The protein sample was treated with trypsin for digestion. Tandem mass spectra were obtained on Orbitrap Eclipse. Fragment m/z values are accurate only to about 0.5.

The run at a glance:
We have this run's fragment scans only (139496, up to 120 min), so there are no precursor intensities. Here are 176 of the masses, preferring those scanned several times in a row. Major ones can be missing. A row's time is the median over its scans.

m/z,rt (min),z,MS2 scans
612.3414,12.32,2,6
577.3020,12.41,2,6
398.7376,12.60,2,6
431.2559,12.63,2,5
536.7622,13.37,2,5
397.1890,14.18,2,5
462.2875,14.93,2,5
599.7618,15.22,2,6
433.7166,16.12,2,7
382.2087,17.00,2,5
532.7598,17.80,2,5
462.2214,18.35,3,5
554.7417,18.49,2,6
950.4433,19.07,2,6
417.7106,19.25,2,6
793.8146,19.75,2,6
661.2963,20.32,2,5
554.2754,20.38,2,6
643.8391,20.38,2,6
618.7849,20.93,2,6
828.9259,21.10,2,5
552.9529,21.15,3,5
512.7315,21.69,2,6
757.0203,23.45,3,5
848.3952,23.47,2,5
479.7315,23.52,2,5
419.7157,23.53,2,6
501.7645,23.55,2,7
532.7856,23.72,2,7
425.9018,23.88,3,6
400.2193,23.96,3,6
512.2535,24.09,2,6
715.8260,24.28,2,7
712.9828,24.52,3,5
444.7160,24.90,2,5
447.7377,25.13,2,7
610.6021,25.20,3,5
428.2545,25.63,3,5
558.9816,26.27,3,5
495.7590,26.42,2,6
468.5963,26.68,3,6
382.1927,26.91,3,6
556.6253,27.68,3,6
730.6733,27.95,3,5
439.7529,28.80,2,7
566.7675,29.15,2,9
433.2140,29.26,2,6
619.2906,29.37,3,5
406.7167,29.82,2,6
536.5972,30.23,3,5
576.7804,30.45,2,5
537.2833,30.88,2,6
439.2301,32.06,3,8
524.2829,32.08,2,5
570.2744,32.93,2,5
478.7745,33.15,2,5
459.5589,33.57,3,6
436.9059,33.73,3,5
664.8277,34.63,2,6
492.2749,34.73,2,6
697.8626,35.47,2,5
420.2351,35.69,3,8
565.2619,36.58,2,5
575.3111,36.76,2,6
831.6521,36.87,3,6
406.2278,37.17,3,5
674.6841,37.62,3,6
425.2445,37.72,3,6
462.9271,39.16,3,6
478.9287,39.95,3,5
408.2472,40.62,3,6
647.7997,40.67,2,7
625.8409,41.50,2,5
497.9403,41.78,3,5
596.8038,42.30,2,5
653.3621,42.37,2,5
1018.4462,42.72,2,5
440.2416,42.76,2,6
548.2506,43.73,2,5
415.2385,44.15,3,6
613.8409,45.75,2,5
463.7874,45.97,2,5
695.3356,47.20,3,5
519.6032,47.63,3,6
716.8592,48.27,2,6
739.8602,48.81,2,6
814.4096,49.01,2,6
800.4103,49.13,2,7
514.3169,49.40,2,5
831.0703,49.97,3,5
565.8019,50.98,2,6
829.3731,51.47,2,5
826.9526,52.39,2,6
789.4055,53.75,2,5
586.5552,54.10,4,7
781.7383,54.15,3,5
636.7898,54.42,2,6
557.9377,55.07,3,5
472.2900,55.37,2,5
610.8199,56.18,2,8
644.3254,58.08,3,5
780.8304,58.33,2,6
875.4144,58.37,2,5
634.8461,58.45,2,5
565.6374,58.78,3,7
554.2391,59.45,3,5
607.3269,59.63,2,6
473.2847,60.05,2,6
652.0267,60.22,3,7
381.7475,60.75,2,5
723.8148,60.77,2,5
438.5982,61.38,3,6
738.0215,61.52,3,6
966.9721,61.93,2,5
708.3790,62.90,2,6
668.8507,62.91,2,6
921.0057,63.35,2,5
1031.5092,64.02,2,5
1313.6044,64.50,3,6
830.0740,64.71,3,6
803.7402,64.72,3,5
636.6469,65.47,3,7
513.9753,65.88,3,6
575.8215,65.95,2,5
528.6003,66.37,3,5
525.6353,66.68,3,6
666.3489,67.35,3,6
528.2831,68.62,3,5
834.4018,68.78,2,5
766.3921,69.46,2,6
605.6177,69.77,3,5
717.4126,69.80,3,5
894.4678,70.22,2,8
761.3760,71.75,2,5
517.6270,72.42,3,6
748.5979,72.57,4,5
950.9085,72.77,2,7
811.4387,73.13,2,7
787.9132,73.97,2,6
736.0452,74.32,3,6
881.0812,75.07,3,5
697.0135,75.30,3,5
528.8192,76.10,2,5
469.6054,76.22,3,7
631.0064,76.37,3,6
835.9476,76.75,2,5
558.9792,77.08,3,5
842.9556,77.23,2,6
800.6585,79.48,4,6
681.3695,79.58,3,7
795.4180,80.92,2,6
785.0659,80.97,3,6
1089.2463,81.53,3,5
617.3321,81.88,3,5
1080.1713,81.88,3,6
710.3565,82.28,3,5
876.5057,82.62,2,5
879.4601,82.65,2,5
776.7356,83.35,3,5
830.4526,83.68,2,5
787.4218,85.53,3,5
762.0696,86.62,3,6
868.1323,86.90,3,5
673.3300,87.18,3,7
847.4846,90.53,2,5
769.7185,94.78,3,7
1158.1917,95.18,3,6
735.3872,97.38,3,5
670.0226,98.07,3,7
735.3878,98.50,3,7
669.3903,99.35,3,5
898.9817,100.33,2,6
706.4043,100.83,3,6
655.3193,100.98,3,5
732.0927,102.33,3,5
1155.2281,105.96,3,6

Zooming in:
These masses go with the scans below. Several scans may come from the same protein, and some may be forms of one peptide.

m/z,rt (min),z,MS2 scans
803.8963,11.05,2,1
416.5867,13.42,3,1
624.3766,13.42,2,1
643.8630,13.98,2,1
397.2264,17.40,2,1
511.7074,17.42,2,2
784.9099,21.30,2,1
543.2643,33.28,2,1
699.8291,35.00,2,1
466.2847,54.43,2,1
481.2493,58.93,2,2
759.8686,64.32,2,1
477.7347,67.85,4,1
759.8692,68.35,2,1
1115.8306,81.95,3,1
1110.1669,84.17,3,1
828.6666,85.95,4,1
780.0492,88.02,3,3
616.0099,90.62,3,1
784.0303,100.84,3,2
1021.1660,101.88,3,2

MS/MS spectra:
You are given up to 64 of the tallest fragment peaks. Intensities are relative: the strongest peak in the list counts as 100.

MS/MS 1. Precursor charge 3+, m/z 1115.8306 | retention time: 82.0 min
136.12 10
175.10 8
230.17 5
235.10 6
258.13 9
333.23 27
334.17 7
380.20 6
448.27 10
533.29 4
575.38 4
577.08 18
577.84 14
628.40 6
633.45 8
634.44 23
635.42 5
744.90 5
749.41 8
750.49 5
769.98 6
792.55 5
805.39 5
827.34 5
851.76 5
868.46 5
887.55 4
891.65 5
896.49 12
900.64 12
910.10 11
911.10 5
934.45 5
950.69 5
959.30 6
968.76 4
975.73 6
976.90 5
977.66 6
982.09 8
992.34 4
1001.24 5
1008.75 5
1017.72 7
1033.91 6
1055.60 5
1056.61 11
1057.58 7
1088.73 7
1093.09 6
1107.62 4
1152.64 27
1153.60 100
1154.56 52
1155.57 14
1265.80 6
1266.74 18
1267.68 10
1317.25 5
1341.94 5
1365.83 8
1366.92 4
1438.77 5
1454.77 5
Interpreted peaks:
175.10: y1 +R
448.27: y4 +N[+0.9840]SA
634.44: y6 +SV
749.41: y7 +D
896.49: y8 +F
1056.61: y9 +C[+57.0215]
1153.60: y10 +P
1266.74: y11 +I
1365.83: y12 +V
575.38: b5
868.46: b8 +GVH
1438.77: b13
792.55: b14-H2O^2+
900.64: b16-H2O^2+
982.09: b17-H2O^2+
333.23: b3 or y3
136.12: immonium Y
635.42: y6 iso1
750.49: y7 iso1
1057.58: y9 iso1
1154.56: y10 iso1
1267.68: y11 iso1
1366.92: y12 iso1
Putative peptide: GM[+15.9949]QELGVHPDQETYTDYVIPC[+57.0215]FDSVN[+0.9840]SAR
Estimated probability: 0.80

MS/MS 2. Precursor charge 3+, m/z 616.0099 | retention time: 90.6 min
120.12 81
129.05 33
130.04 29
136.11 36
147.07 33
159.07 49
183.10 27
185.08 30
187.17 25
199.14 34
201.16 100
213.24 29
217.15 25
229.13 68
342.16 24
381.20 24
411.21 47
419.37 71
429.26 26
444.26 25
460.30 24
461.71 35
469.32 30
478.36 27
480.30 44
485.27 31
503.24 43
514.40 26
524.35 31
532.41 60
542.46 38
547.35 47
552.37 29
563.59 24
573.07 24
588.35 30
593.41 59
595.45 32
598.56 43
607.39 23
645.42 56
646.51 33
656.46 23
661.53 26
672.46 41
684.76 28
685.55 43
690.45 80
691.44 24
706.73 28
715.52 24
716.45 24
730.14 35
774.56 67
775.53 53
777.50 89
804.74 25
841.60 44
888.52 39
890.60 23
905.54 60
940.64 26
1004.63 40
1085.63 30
Interpreted peaks:
147.07: y1 +K
588.35: y5
716.45: y6 +K
593.41: y11^2+
685.55: y13^2+ +SP
201.16: b2 +SL
661.53: b6
905.54: b8 +FP
129.05: y1-H2O
469.32: y4-H2O
183.10: b2-H2O
444.26: b8-H2O^2+
120.12: immonium F
Putative peptide: SLM[+15.9949]ESPFPAPGKTIKVK
Estimated probability: 0.75

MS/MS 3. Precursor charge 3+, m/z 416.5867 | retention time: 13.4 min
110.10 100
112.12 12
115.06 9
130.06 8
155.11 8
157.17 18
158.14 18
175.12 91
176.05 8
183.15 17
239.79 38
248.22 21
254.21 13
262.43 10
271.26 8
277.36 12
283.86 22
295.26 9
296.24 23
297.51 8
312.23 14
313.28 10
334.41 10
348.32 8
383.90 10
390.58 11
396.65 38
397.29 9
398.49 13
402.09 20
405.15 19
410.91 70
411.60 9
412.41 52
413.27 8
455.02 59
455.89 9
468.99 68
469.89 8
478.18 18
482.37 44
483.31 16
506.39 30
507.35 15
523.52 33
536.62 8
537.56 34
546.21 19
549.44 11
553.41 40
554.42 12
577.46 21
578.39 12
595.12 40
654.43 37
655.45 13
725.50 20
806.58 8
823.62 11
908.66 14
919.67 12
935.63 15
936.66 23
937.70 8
Interpreted peaks:
175.12: y1 +R
312.23: y2 +H
482.37: y4 +GL
553.41: y5 +A
277.36: y5^2+
654.43: y6 +T
725.50: y7 +A
935.63: y9 +PI
523.52: b4
262.43: b4^2+
348.32: b6^2+ +AT
383.90: b7^2+ +A
823.62: b8 +G
412.41: b8^2+
936.66: b9 +L
468.99: b9^2+
537.56: b10^2+ +H
158.14: y1-NH3
296.24: b2-NH3
506.39: b4-NH3
295.26: b2-H2O or y2-NH3
410.91: prec-H2O^3+
110.10: immonium H
483.31: y4 iso1
554.42: y5 iso1
655.45: y6 iso1
937.70: b9 iso1
Putative peptide: RRPIATAGLHR
Estimated probability: 0.99

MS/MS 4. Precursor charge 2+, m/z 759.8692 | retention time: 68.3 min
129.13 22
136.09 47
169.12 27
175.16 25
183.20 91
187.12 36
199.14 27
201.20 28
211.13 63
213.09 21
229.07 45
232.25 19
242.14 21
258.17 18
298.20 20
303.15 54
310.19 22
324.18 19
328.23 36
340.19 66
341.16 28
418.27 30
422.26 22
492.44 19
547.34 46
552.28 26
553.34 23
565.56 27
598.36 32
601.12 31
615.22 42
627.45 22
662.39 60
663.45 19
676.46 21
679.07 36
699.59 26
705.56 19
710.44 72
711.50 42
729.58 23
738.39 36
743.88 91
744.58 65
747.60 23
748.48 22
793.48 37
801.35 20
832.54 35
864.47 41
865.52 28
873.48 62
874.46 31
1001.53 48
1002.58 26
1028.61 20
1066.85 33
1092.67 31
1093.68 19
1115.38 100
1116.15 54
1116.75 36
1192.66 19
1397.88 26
Interpreted peaks:
175.16: y1 +R
232.25: y2 +G
418.27: y4 +AD
662.39: y6 +PM[+15.9949]
793.48: y7 +M
864.47: y8 +A
1092.67: y10 +DL
229.07: b2 +EV
328.23: b3 +V
211.13: b2-H2O
310.19: b3-H2O
201.20: a2
627.45: a6
663.45: y6 iso1
865.52: y8 iso1
1093.68: y10 iso1
Putative peptide: EVVVDLAMPM[+15.9949]ADGR
Estimated probability: 0.98

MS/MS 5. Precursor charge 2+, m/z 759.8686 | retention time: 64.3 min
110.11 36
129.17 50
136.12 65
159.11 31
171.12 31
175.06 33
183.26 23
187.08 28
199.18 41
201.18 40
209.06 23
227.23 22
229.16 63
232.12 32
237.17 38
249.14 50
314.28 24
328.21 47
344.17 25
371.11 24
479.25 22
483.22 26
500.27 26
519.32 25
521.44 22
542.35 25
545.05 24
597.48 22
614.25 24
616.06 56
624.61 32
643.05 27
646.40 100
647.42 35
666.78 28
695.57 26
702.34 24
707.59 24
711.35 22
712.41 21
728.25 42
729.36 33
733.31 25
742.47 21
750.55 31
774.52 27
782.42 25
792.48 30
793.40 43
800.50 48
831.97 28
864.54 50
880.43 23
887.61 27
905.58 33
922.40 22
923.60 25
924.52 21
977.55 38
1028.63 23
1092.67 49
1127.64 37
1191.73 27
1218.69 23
The same precursor as scan 4, but 4 min earlier. A modification may sit on another residue here, which would move the fragments between the two sites. The peaks in common include that scan's b2, b3, y1, y2, y7, y8 and y10.
Interpreted peaks:
175.06: y1 +R
232.12: y2 +G
646.40: y6
793.40: y7 +M[+15.9949]
864.54: y8 +A
977.55: y9 +L
1092.67: y10 +D
1191.73: y11 +V
695.57: y13^2+ +VV
229.16: b2 +EV
328.21: b3 +V
542.35: b5 +VD
201.18: a2
647.42: y6 iso1
Putative peptide: EVVVDLAM[+15.9949]PMADGR
Estimated probability: 0.95

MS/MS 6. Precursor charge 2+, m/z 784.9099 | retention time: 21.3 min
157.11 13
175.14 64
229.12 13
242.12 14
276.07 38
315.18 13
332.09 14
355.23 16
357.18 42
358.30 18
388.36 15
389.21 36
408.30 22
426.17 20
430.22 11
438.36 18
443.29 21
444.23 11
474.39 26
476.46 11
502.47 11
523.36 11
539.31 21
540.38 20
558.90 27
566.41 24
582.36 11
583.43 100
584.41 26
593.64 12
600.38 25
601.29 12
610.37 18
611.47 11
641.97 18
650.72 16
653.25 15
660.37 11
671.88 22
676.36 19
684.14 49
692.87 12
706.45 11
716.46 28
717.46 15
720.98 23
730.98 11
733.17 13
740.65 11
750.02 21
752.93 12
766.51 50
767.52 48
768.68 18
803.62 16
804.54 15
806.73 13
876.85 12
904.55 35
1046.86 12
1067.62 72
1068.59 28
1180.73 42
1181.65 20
Interpreted peaks:
716.46: y7
803.62: y8 +S
904.55: y9 +T
1067.62: y10 +Y
1180.73: y11 +I
720.98: y13^2+ +M[+15.9949]I
276.07: b3 +GAM[+15.9949]
389.21: b4 +I
502.47: b5 +I
766.51: b7 +YT
474.39: a5
717.46: y7 iso1
1068.59: y10 iso1
1181.65: y11 iso1
Putative peptide: GAM[+15.9949]IIYTSGTTGRPK
Estimated probability: 0.99

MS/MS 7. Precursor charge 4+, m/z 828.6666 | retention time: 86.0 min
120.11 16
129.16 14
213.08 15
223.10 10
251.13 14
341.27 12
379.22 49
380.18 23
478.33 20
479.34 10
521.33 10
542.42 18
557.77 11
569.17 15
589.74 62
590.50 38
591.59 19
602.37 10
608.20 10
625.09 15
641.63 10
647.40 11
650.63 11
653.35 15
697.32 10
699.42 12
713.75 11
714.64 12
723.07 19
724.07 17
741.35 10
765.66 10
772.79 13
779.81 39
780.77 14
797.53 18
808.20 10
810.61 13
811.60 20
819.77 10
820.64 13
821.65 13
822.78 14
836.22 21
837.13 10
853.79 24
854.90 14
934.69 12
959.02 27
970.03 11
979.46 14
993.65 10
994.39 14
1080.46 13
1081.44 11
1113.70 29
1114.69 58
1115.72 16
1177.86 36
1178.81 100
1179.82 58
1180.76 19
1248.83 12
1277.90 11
Interpreted peaks:
521.33: y4
797.53: y6 +FE
1113.70: y9 +SND
821.65: y14^2+
934.69: y16^2+ +LL
625.09: b11^2+
723.07: b13^2+ +PV
779.81: b14^2+ +L
836.22: b15^2+ +L
979.46: b18^2+ +TQG
129.16: y1-H2O
970.03: b18-H2O^2+
653.35: b6-H2O or b18^3+
120.11: immonium F
Putative peptide: KGKEDLQTNSFPVLLTQGLESNDFEM[+15.9949]LNK
Estimated probability: 0.90

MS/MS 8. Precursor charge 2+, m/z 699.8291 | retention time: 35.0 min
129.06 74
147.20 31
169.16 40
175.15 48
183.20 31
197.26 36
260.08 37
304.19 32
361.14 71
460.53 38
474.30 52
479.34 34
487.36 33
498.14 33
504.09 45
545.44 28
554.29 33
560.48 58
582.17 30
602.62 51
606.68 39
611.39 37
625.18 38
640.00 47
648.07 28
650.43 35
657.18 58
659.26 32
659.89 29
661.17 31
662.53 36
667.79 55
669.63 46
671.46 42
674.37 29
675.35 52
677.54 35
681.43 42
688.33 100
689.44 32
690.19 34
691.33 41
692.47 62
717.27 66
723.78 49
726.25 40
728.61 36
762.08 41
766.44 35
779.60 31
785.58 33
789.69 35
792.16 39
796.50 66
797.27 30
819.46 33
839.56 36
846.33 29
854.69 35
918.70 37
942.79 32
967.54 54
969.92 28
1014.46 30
Interpreted peaks:
175.15: y1 +R
361.14: y3 +GE
474.30: y4 +L
545.44: y5 +A
692.47: y6 +F
839.56: y7 +M[+15.9949]
967.54: y8 +Q
650.43: y11^2+ +GM[+15.9949]Q
674.37: y6-H2O
129.06: a2
304.19: y2 or b3
Putative peptide: VGM[+15.9949]QQM[+15.9949]FALGER
Estimated probability: 0.99

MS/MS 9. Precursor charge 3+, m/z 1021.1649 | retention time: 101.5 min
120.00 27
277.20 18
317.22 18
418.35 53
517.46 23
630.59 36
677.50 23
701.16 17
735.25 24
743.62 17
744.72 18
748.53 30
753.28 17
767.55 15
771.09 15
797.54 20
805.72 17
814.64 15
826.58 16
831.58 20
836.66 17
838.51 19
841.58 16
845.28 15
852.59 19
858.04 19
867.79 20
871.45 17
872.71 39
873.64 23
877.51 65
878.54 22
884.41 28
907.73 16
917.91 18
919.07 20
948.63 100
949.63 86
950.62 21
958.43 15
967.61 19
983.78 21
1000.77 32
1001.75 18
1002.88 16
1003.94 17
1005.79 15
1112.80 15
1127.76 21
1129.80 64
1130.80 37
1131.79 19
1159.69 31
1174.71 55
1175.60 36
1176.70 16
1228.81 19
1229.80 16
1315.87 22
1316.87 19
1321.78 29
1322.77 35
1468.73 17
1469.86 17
Interpreted peaks:
317.22: y3 +GIK
418.35: y4 +T
517.46: y5 +V
630.59: y6 +L
743.62: y7 +I
872.71: y8 +E
1000.77: y9 +Q
1129.80: y10 +E
1228.81: y11 +V
1315.87: y12 +S
277.20: b2 +Q[+0.9840]F
1322.77: b23^2+
983.78: y9-NH3
1112.80: y10-NH3
677.50: b6-H2O
748.53: b7-H2O
877.51: b8-H2O
948.63: b9-H2O
1174.71: b11-H2O
1321.78: b12-H2O
873.64: y8 iso1
1001.75: y9 iso1
1130.80: y10 iso1
1175.60: b11-H2O iso1
1229.80: y11 iso1
1316.87: y12 iso1
Putative peptide: Q[+0.9840]FAPIHAEAPEFMEM[+15.9949]SVEQEILVTGIK
Estimated probability: 0.75
Other contenders: QFAPIHAEAPEFMEM[+15.9949]SVEQ[+0.9840]EILVTGIK, 0.05
The site of the modification is ambiguous.

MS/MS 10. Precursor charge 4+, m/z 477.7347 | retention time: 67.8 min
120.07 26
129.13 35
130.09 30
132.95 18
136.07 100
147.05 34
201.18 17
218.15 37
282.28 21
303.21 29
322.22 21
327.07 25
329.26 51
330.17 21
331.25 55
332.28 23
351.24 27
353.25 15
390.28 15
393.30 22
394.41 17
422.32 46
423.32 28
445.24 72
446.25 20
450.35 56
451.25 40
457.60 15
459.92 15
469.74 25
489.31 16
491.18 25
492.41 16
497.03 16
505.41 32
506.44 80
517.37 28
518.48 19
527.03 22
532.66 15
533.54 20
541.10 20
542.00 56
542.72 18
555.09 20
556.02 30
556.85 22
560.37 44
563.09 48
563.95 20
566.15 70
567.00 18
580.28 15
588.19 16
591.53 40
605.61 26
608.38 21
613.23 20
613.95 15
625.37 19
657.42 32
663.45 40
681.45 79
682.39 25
Interpreted peaks:
120.07: y1 +T
322.22: y3 +DS
450.35: y4 +Q
663.45: y6 +VN
625.37: y12^2+
303.21: b3 +KSS
Putative peptide: KSSGTPTMNGGKVVNQDST
Estimated probability: 0.50

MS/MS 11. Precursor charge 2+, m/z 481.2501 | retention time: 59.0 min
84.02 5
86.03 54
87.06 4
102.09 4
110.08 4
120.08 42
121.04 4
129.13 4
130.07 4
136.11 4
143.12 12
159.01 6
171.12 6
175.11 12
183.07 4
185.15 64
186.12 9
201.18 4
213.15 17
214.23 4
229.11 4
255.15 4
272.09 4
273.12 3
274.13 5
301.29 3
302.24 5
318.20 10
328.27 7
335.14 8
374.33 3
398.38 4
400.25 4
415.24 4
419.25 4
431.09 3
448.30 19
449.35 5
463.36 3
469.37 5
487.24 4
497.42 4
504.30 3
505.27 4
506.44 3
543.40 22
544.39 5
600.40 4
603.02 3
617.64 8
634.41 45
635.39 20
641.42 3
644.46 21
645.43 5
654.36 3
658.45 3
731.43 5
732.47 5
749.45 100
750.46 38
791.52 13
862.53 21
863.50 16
Interpreted peaks:
175.11: y1 +R
335.14: y2 +C[+57.0215]
448.30: y3 +I
634.41: y4 +W
749.45: y5 +D
862.53: y6 +L
213.15: b2 +VL
328.27: b3 +D
731.43: y5-H2O
185.15: a2
86.03: immonium L/I
449.35: y3 iso1
635.39: y4 iso1
750.46: y5 iso1
Putative peptide: VLDWIC[+57.0215]R
Estimated probability: 0.95

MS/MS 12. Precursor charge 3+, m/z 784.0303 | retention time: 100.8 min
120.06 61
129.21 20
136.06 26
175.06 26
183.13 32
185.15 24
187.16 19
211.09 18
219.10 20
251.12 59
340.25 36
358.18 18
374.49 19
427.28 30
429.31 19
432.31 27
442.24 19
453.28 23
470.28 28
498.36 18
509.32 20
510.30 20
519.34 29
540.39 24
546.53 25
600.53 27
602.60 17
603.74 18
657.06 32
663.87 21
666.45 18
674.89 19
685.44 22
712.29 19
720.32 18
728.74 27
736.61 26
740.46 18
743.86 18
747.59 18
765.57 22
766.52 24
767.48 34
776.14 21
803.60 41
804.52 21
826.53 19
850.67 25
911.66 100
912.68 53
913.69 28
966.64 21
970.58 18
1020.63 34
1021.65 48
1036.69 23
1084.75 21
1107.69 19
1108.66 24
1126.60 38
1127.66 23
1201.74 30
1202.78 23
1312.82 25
Interpreted peaks:
432.31: y4
519.34: y5 +S
803.60: y8 +GNI
966.64: y9 +Y
1126.60: y10 +C[+57.0215]
1036.69: y18^2+
129.21: y1-H2O
187.16: y2-NH3
358.18: b3-H2O
765.57: b12-H2O^2+
251.12: a2
120.06: immonium F
136.06: immonium Y
804.52: y8 iso1
1127.66: y10 iso1
Putative peptide: DYPLELFM[+15.9949]AQC[+57.0215]YGNISDLGK
Estimated probability: 0.90

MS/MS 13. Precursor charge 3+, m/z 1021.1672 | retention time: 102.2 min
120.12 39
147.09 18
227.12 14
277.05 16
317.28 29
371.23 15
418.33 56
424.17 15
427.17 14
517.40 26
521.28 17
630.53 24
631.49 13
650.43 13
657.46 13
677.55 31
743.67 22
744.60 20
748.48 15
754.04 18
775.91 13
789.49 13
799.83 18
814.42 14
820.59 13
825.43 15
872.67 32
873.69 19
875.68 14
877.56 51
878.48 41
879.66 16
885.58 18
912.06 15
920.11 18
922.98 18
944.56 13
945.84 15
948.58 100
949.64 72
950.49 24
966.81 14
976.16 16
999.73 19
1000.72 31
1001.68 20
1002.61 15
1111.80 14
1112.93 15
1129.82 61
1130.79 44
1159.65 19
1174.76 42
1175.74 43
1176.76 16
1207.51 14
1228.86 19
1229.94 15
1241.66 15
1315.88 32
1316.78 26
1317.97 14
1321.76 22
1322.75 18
Interpreted peaks:
147.09: y1 +K
317.28: y3 +GI
418.33: y4 +T
517.40: y5 +V
630.53: y6 +L
743.67: y7 +I
872.67: y8 +E
1000.72: y9 +Q
1129.82: y10 +E
1228.86: y11 +V
1315.88: y12 +S
1111.80: y10-H2O
748.48: b7-H2O
877.56: b8-H2O
948.58: b9-H2O
1321.76: b12-H2O
120.12: immonium F
873.69: y8 iso1
949.64: b9-H2O iso1
1001.68: y9 iso1
1130.79: y10 iso1
1229.94: y11 iso1
1316.78: y12 iso1
Putative peptide: Q[+0.9840]FAPIHAEAPEFMEM[+15.9949]SVEQEILVTGIK
Estimated probability: 0.50
Other contenders: Q[+0.9840]FAPIHAEAPEFM[+15.9949]EMSVEQEILVTGIK, 0.45
The site of the modification is ambiguous.

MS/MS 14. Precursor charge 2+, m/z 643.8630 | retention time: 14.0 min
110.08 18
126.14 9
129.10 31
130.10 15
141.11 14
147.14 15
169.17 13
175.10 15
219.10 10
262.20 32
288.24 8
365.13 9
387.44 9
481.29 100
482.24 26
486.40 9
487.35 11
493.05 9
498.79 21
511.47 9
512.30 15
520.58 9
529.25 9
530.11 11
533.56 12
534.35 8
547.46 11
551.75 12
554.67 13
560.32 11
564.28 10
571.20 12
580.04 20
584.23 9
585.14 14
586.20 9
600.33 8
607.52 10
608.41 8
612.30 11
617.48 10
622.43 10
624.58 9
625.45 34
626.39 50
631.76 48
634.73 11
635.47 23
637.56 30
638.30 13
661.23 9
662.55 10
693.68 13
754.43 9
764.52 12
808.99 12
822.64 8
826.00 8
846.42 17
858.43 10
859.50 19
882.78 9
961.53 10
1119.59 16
Interpreted peaks:
175.10: y1 +R
288.24: y2 +I
661.23: y6
580.04: y10^2+
626.39: b5
754.43: b6 +Q
481.29: b4-NH3
634.73: prec-H2O^2+
482.24: b4-NH3 iso1
Putative peptide: QLQQKQASSIR
Estimated probability: 0.35

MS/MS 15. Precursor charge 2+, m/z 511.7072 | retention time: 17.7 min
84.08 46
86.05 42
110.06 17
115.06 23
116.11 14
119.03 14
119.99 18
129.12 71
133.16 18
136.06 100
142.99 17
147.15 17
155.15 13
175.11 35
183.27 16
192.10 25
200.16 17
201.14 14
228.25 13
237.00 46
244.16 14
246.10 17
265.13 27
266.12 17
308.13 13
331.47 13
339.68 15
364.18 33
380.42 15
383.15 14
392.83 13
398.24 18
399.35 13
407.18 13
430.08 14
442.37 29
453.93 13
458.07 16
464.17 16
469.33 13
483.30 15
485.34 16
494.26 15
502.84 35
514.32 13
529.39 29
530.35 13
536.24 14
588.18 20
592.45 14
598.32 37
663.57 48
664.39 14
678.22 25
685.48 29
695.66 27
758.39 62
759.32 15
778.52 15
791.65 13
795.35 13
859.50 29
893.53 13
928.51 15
Interpreted peaks:
147.15: y1 +K
364.18: y3 +C[+57.0215]G
598.32: y5 +SF
758.39: y6 +C[+57.0215]
859.50: y7 +T
265.13: b2 +YT
129.12: y1-H2O
407.18: b3-H2O
494.26: b4-H2O or y4-NH3
502.84: prec-H2O^2+
119.99: immonium F
759.32: y6 iso1
Putative peptide: YTC[+57.0215]SFC[+57.0215]GK
Estimated probability: 0.75

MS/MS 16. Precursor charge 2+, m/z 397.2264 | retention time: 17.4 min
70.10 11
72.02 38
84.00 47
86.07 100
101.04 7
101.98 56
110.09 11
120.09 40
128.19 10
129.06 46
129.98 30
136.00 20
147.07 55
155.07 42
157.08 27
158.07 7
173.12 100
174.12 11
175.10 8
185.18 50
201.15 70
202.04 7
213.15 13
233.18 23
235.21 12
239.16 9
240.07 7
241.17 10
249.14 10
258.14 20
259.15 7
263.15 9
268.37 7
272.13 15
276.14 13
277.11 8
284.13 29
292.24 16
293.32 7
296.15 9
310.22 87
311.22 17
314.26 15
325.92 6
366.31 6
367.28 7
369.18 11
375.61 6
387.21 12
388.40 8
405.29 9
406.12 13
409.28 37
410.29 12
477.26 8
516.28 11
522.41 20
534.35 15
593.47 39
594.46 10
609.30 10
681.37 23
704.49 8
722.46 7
Interpreted peaks:
147.07: y1 +K
310.22: y2 +Y
409.28: y3 +V
522.41: y4 +I
593.47: y5 +A
722.46: y6 +E
201.15: b2 +AE
272.13: b3 +A
129.06: y1-H2O
292.24: y2-H2O
367.28: b4-H2O
173.12: a2
72.02: immonium V
86.07: immonium L/I
136.00: immonium Y
410.29: y3 iso1
594.46: y5 iso1
Putative peptide: AEAIVYK
Estimated probability: 0.95

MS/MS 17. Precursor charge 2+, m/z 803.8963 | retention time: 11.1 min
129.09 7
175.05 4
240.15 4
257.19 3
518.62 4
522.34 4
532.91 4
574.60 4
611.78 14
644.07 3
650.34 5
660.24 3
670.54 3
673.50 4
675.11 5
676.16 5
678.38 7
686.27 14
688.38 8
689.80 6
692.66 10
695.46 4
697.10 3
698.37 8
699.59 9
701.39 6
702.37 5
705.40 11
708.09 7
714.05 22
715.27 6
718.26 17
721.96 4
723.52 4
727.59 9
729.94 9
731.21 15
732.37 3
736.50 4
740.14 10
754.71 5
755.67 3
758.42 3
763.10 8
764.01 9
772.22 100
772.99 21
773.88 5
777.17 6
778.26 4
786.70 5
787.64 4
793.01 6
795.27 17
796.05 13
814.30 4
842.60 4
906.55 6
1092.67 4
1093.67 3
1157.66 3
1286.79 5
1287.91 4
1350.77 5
Interpreted peaks:
175.05: y1 +R
522.34: y4 +EAM[+15.9949]
650.34: y5 +Q
906.55: y7 +QK
1092.67: y9 +SV
611.78: y10^2+ +E
1350.77: y11 +E
740.14: y12^2+ +Q
257.19: b2 +KQ
701.39: b6
240.15: b2-NH3
1093.67: y9 iso1
Putative peptide: KQEESVQKQEAM[+15.9949]R
Estimated probability: 0.99

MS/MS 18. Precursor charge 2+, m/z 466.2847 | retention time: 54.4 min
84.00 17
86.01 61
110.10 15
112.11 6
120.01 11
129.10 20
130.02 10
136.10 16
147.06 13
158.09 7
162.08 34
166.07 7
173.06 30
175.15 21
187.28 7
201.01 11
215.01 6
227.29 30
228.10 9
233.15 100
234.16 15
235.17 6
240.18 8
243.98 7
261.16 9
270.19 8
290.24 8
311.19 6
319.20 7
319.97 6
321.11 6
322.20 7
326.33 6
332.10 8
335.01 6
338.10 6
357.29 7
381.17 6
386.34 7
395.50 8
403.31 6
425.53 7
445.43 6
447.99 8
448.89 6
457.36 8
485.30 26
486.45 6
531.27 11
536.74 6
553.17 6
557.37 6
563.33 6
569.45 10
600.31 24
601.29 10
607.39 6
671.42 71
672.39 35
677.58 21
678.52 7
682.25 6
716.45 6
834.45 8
Interpreted peaks:
147.06: y1 +K
357.29: y3 +IP
485.30: y4 +K
600.31: y5 +D
671.42: y6 +A
261.16: b2 +LF
332.10: b3 +A
129.10: y1-H2O
557.37: b5-H2O
233.15: a2
457.36: prec-H2O^2+
120.01: immonium F
486.45: y4 iso1
601.29: y5 iso1
672.39: y6 iso1
Putative peptide: LFADKIPK
Estimated probability: 0.99

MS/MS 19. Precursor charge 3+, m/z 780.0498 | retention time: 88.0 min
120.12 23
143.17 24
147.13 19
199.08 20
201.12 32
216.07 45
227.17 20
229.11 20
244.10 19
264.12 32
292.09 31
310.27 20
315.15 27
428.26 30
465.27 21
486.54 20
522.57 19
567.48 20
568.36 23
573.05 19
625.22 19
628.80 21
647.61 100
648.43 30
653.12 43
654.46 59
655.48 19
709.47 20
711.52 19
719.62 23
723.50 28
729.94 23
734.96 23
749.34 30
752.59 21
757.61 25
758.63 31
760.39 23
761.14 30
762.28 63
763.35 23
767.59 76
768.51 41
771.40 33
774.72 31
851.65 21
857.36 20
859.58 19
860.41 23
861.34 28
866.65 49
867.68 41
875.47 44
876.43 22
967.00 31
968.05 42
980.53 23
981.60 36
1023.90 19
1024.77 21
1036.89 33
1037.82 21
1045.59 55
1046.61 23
Interpreted peaks:
147.13: y1 +K
310.27: y2 +Y
567.48: y5 +SIG
654.46: y6 +S
767.59: y7 +L
866.65: y8 +V
647.61: y12^2+
1045.59: b10
752.59: y14-H2O^2+
143.17: a2
655.48: y6 iso1
768.51: y7 iso1
1046.61: b10 iso1
Putative peptide: AVPTGDM[+15.9949]EDLPC[+57.0215]GLVLSSIGYK
Estimated probability: 0.90

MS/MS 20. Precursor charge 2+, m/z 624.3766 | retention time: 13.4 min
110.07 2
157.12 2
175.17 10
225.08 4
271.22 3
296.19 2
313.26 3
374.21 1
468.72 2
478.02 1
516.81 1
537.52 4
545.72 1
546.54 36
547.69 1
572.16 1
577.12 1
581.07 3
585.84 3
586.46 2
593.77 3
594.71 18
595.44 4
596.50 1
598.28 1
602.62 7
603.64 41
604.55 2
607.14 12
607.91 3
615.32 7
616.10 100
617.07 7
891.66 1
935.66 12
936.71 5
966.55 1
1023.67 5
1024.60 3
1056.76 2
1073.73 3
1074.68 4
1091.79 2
Same neutral mass as scan 3, in a different charge state and at about the same time. Recurring here: that scan's b9, y1 and y9.
Interpreted peaks:
175.17: y1 +R
935.66: y9
546.54: y10^2+ +R
313.26: b2 +RR
594.71: b5 +PIA
936.71: b9
157.12: y1-H2O
1074.68: y10-NH3
296.19: b2-NH3
Putative peptide: RRPIATAGLHR
Estimated probability: 0.99

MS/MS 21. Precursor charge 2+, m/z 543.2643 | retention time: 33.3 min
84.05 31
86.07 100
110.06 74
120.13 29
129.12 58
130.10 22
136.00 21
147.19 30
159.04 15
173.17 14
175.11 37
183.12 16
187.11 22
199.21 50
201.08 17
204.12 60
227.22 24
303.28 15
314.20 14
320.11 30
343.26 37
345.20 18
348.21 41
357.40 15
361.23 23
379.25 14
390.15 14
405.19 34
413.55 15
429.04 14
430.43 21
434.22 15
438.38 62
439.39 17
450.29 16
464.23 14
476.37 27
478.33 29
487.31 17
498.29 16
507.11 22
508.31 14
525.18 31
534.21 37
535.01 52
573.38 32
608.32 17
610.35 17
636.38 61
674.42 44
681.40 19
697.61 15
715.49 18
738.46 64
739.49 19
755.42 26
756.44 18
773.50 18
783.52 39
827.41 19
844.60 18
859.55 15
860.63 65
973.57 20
Interpreted peaks:
147.19: y1 +K
303.28: y2 +R
450.29: y3 +F
610.35: y4 +C[+57.0215]
738.46: y5 +K
348.21: b3 +MTD
476.37: b4 +K
636.38: b5 +C[+57.0215]
783.52: b6 +F
129.12: y1-H2O
608.32: a5
755.42: a6
534.21: prec-H2O^2+
120.13: immonium F
739.49: y5 iso1
Putative peptide: MTDKC[+57.0215]FRK
Estimated probability: 0.95

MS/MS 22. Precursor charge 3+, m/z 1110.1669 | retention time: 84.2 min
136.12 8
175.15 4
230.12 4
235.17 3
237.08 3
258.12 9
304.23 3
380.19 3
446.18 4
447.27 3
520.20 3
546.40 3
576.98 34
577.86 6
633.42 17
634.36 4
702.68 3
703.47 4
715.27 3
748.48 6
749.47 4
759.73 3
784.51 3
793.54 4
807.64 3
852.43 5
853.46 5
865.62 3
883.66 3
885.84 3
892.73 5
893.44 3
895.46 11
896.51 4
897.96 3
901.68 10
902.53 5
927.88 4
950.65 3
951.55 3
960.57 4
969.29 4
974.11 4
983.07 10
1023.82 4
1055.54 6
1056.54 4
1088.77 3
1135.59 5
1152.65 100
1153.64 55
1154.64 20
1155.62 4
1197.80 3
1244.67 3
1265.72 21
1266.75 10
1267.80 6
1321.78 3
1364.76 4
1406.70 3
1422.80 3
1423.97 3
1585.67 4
Interpreted peaks:
175.15: y1 +R
546.40: y5
633.42: y6 +S
748.48: y7 +D
895.46: y8 +F
1055.54: y9 +C[+57.0215]
1152.65: y10 +P
576.98: y10^2+
1265.72: y11 +I
1364.76: y12 +V
446.18: b4
852.43: b8
1321.78: b12
1422.80: b13 +T
1585.67: b14 +Y
793.54: b14^2+
901.68: b16^2+ +TD
983.07: b17^2+ +Y
1135.59: y10-NH3
784.51: b14-H2O^2+
974.11: b17-H2O^2+
136.12: immonium Y
634.36: y6 iso1
749.47: y7 iso1
896.51: y8 iso1
1056.54: y9 iso1
1153.64: y10 iso1
1266.75: y11 iso1
1423.97: b13 iso1
Putative peptide: GMQELGVHPDQETYTDYVIPC[+57.0215]FDSVNSAR
Estimated probability: 0.99

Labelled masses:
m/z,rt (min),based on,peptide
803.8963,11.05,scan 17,KQEESVQKQEAM[+15.9949]R
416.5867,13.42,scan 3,RRPIATAGLHR
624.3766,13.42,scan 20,RRPIATAGLHR
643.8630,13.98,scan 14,QLQQKQASSIR (only a guess)
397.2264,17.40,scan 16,AEAIVYK
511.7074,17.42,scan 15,YTC[+57.0215]SFC[+57.0215]GK (uncertain)
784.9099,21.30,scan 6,GAM[+15.9949]IIYTSGTTGRPK
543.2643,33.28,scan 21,MTDKC[+57.0215]FRK
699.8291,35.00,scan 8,VGM[+15.9949]QQM[+15.9949]FALGER
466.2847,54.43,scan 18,LFADKIPK
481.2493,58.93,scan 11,VLDWIC[+57.0215]R
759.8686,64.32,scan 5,EVVVDLAM[+15.9949]PMADGR
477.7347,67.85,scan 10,KSSGTPTMNGGKVVNQDST (uncertain)
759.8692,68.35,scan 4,EVVVDLAMPM[+15.9949]ADGR
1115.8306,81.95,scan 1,GM[+15.9949]QELGVHPDQETYTDYVIPC[+57.0215]FDSVN[+0.9840]SAR (uncertain)
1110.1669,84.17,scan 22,GMQELGVHPDQETYTDYVIPC[+57.0215]FDSVNSAR
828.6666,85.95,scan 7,KGKEDLQTNSFPVLLTQGLESNDFEM[+15.9949]LNK
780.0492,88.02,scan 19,AVPTGDM[+15.9949]EDLPC[+57.0215]GLVLSSIGYK
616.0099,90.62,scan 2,SLM[+15.9949]ESPFPAPGKTIKVK (uncertain)
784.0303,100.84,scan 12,DYPLELFM[+15.9949]AQC[+57.0215]YGNISDLGK
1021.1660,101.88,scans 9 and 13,Q[+0.9840]FAPIHAEAPEFMEM[+15.9949]SVEQEILVTGIK (uncertain)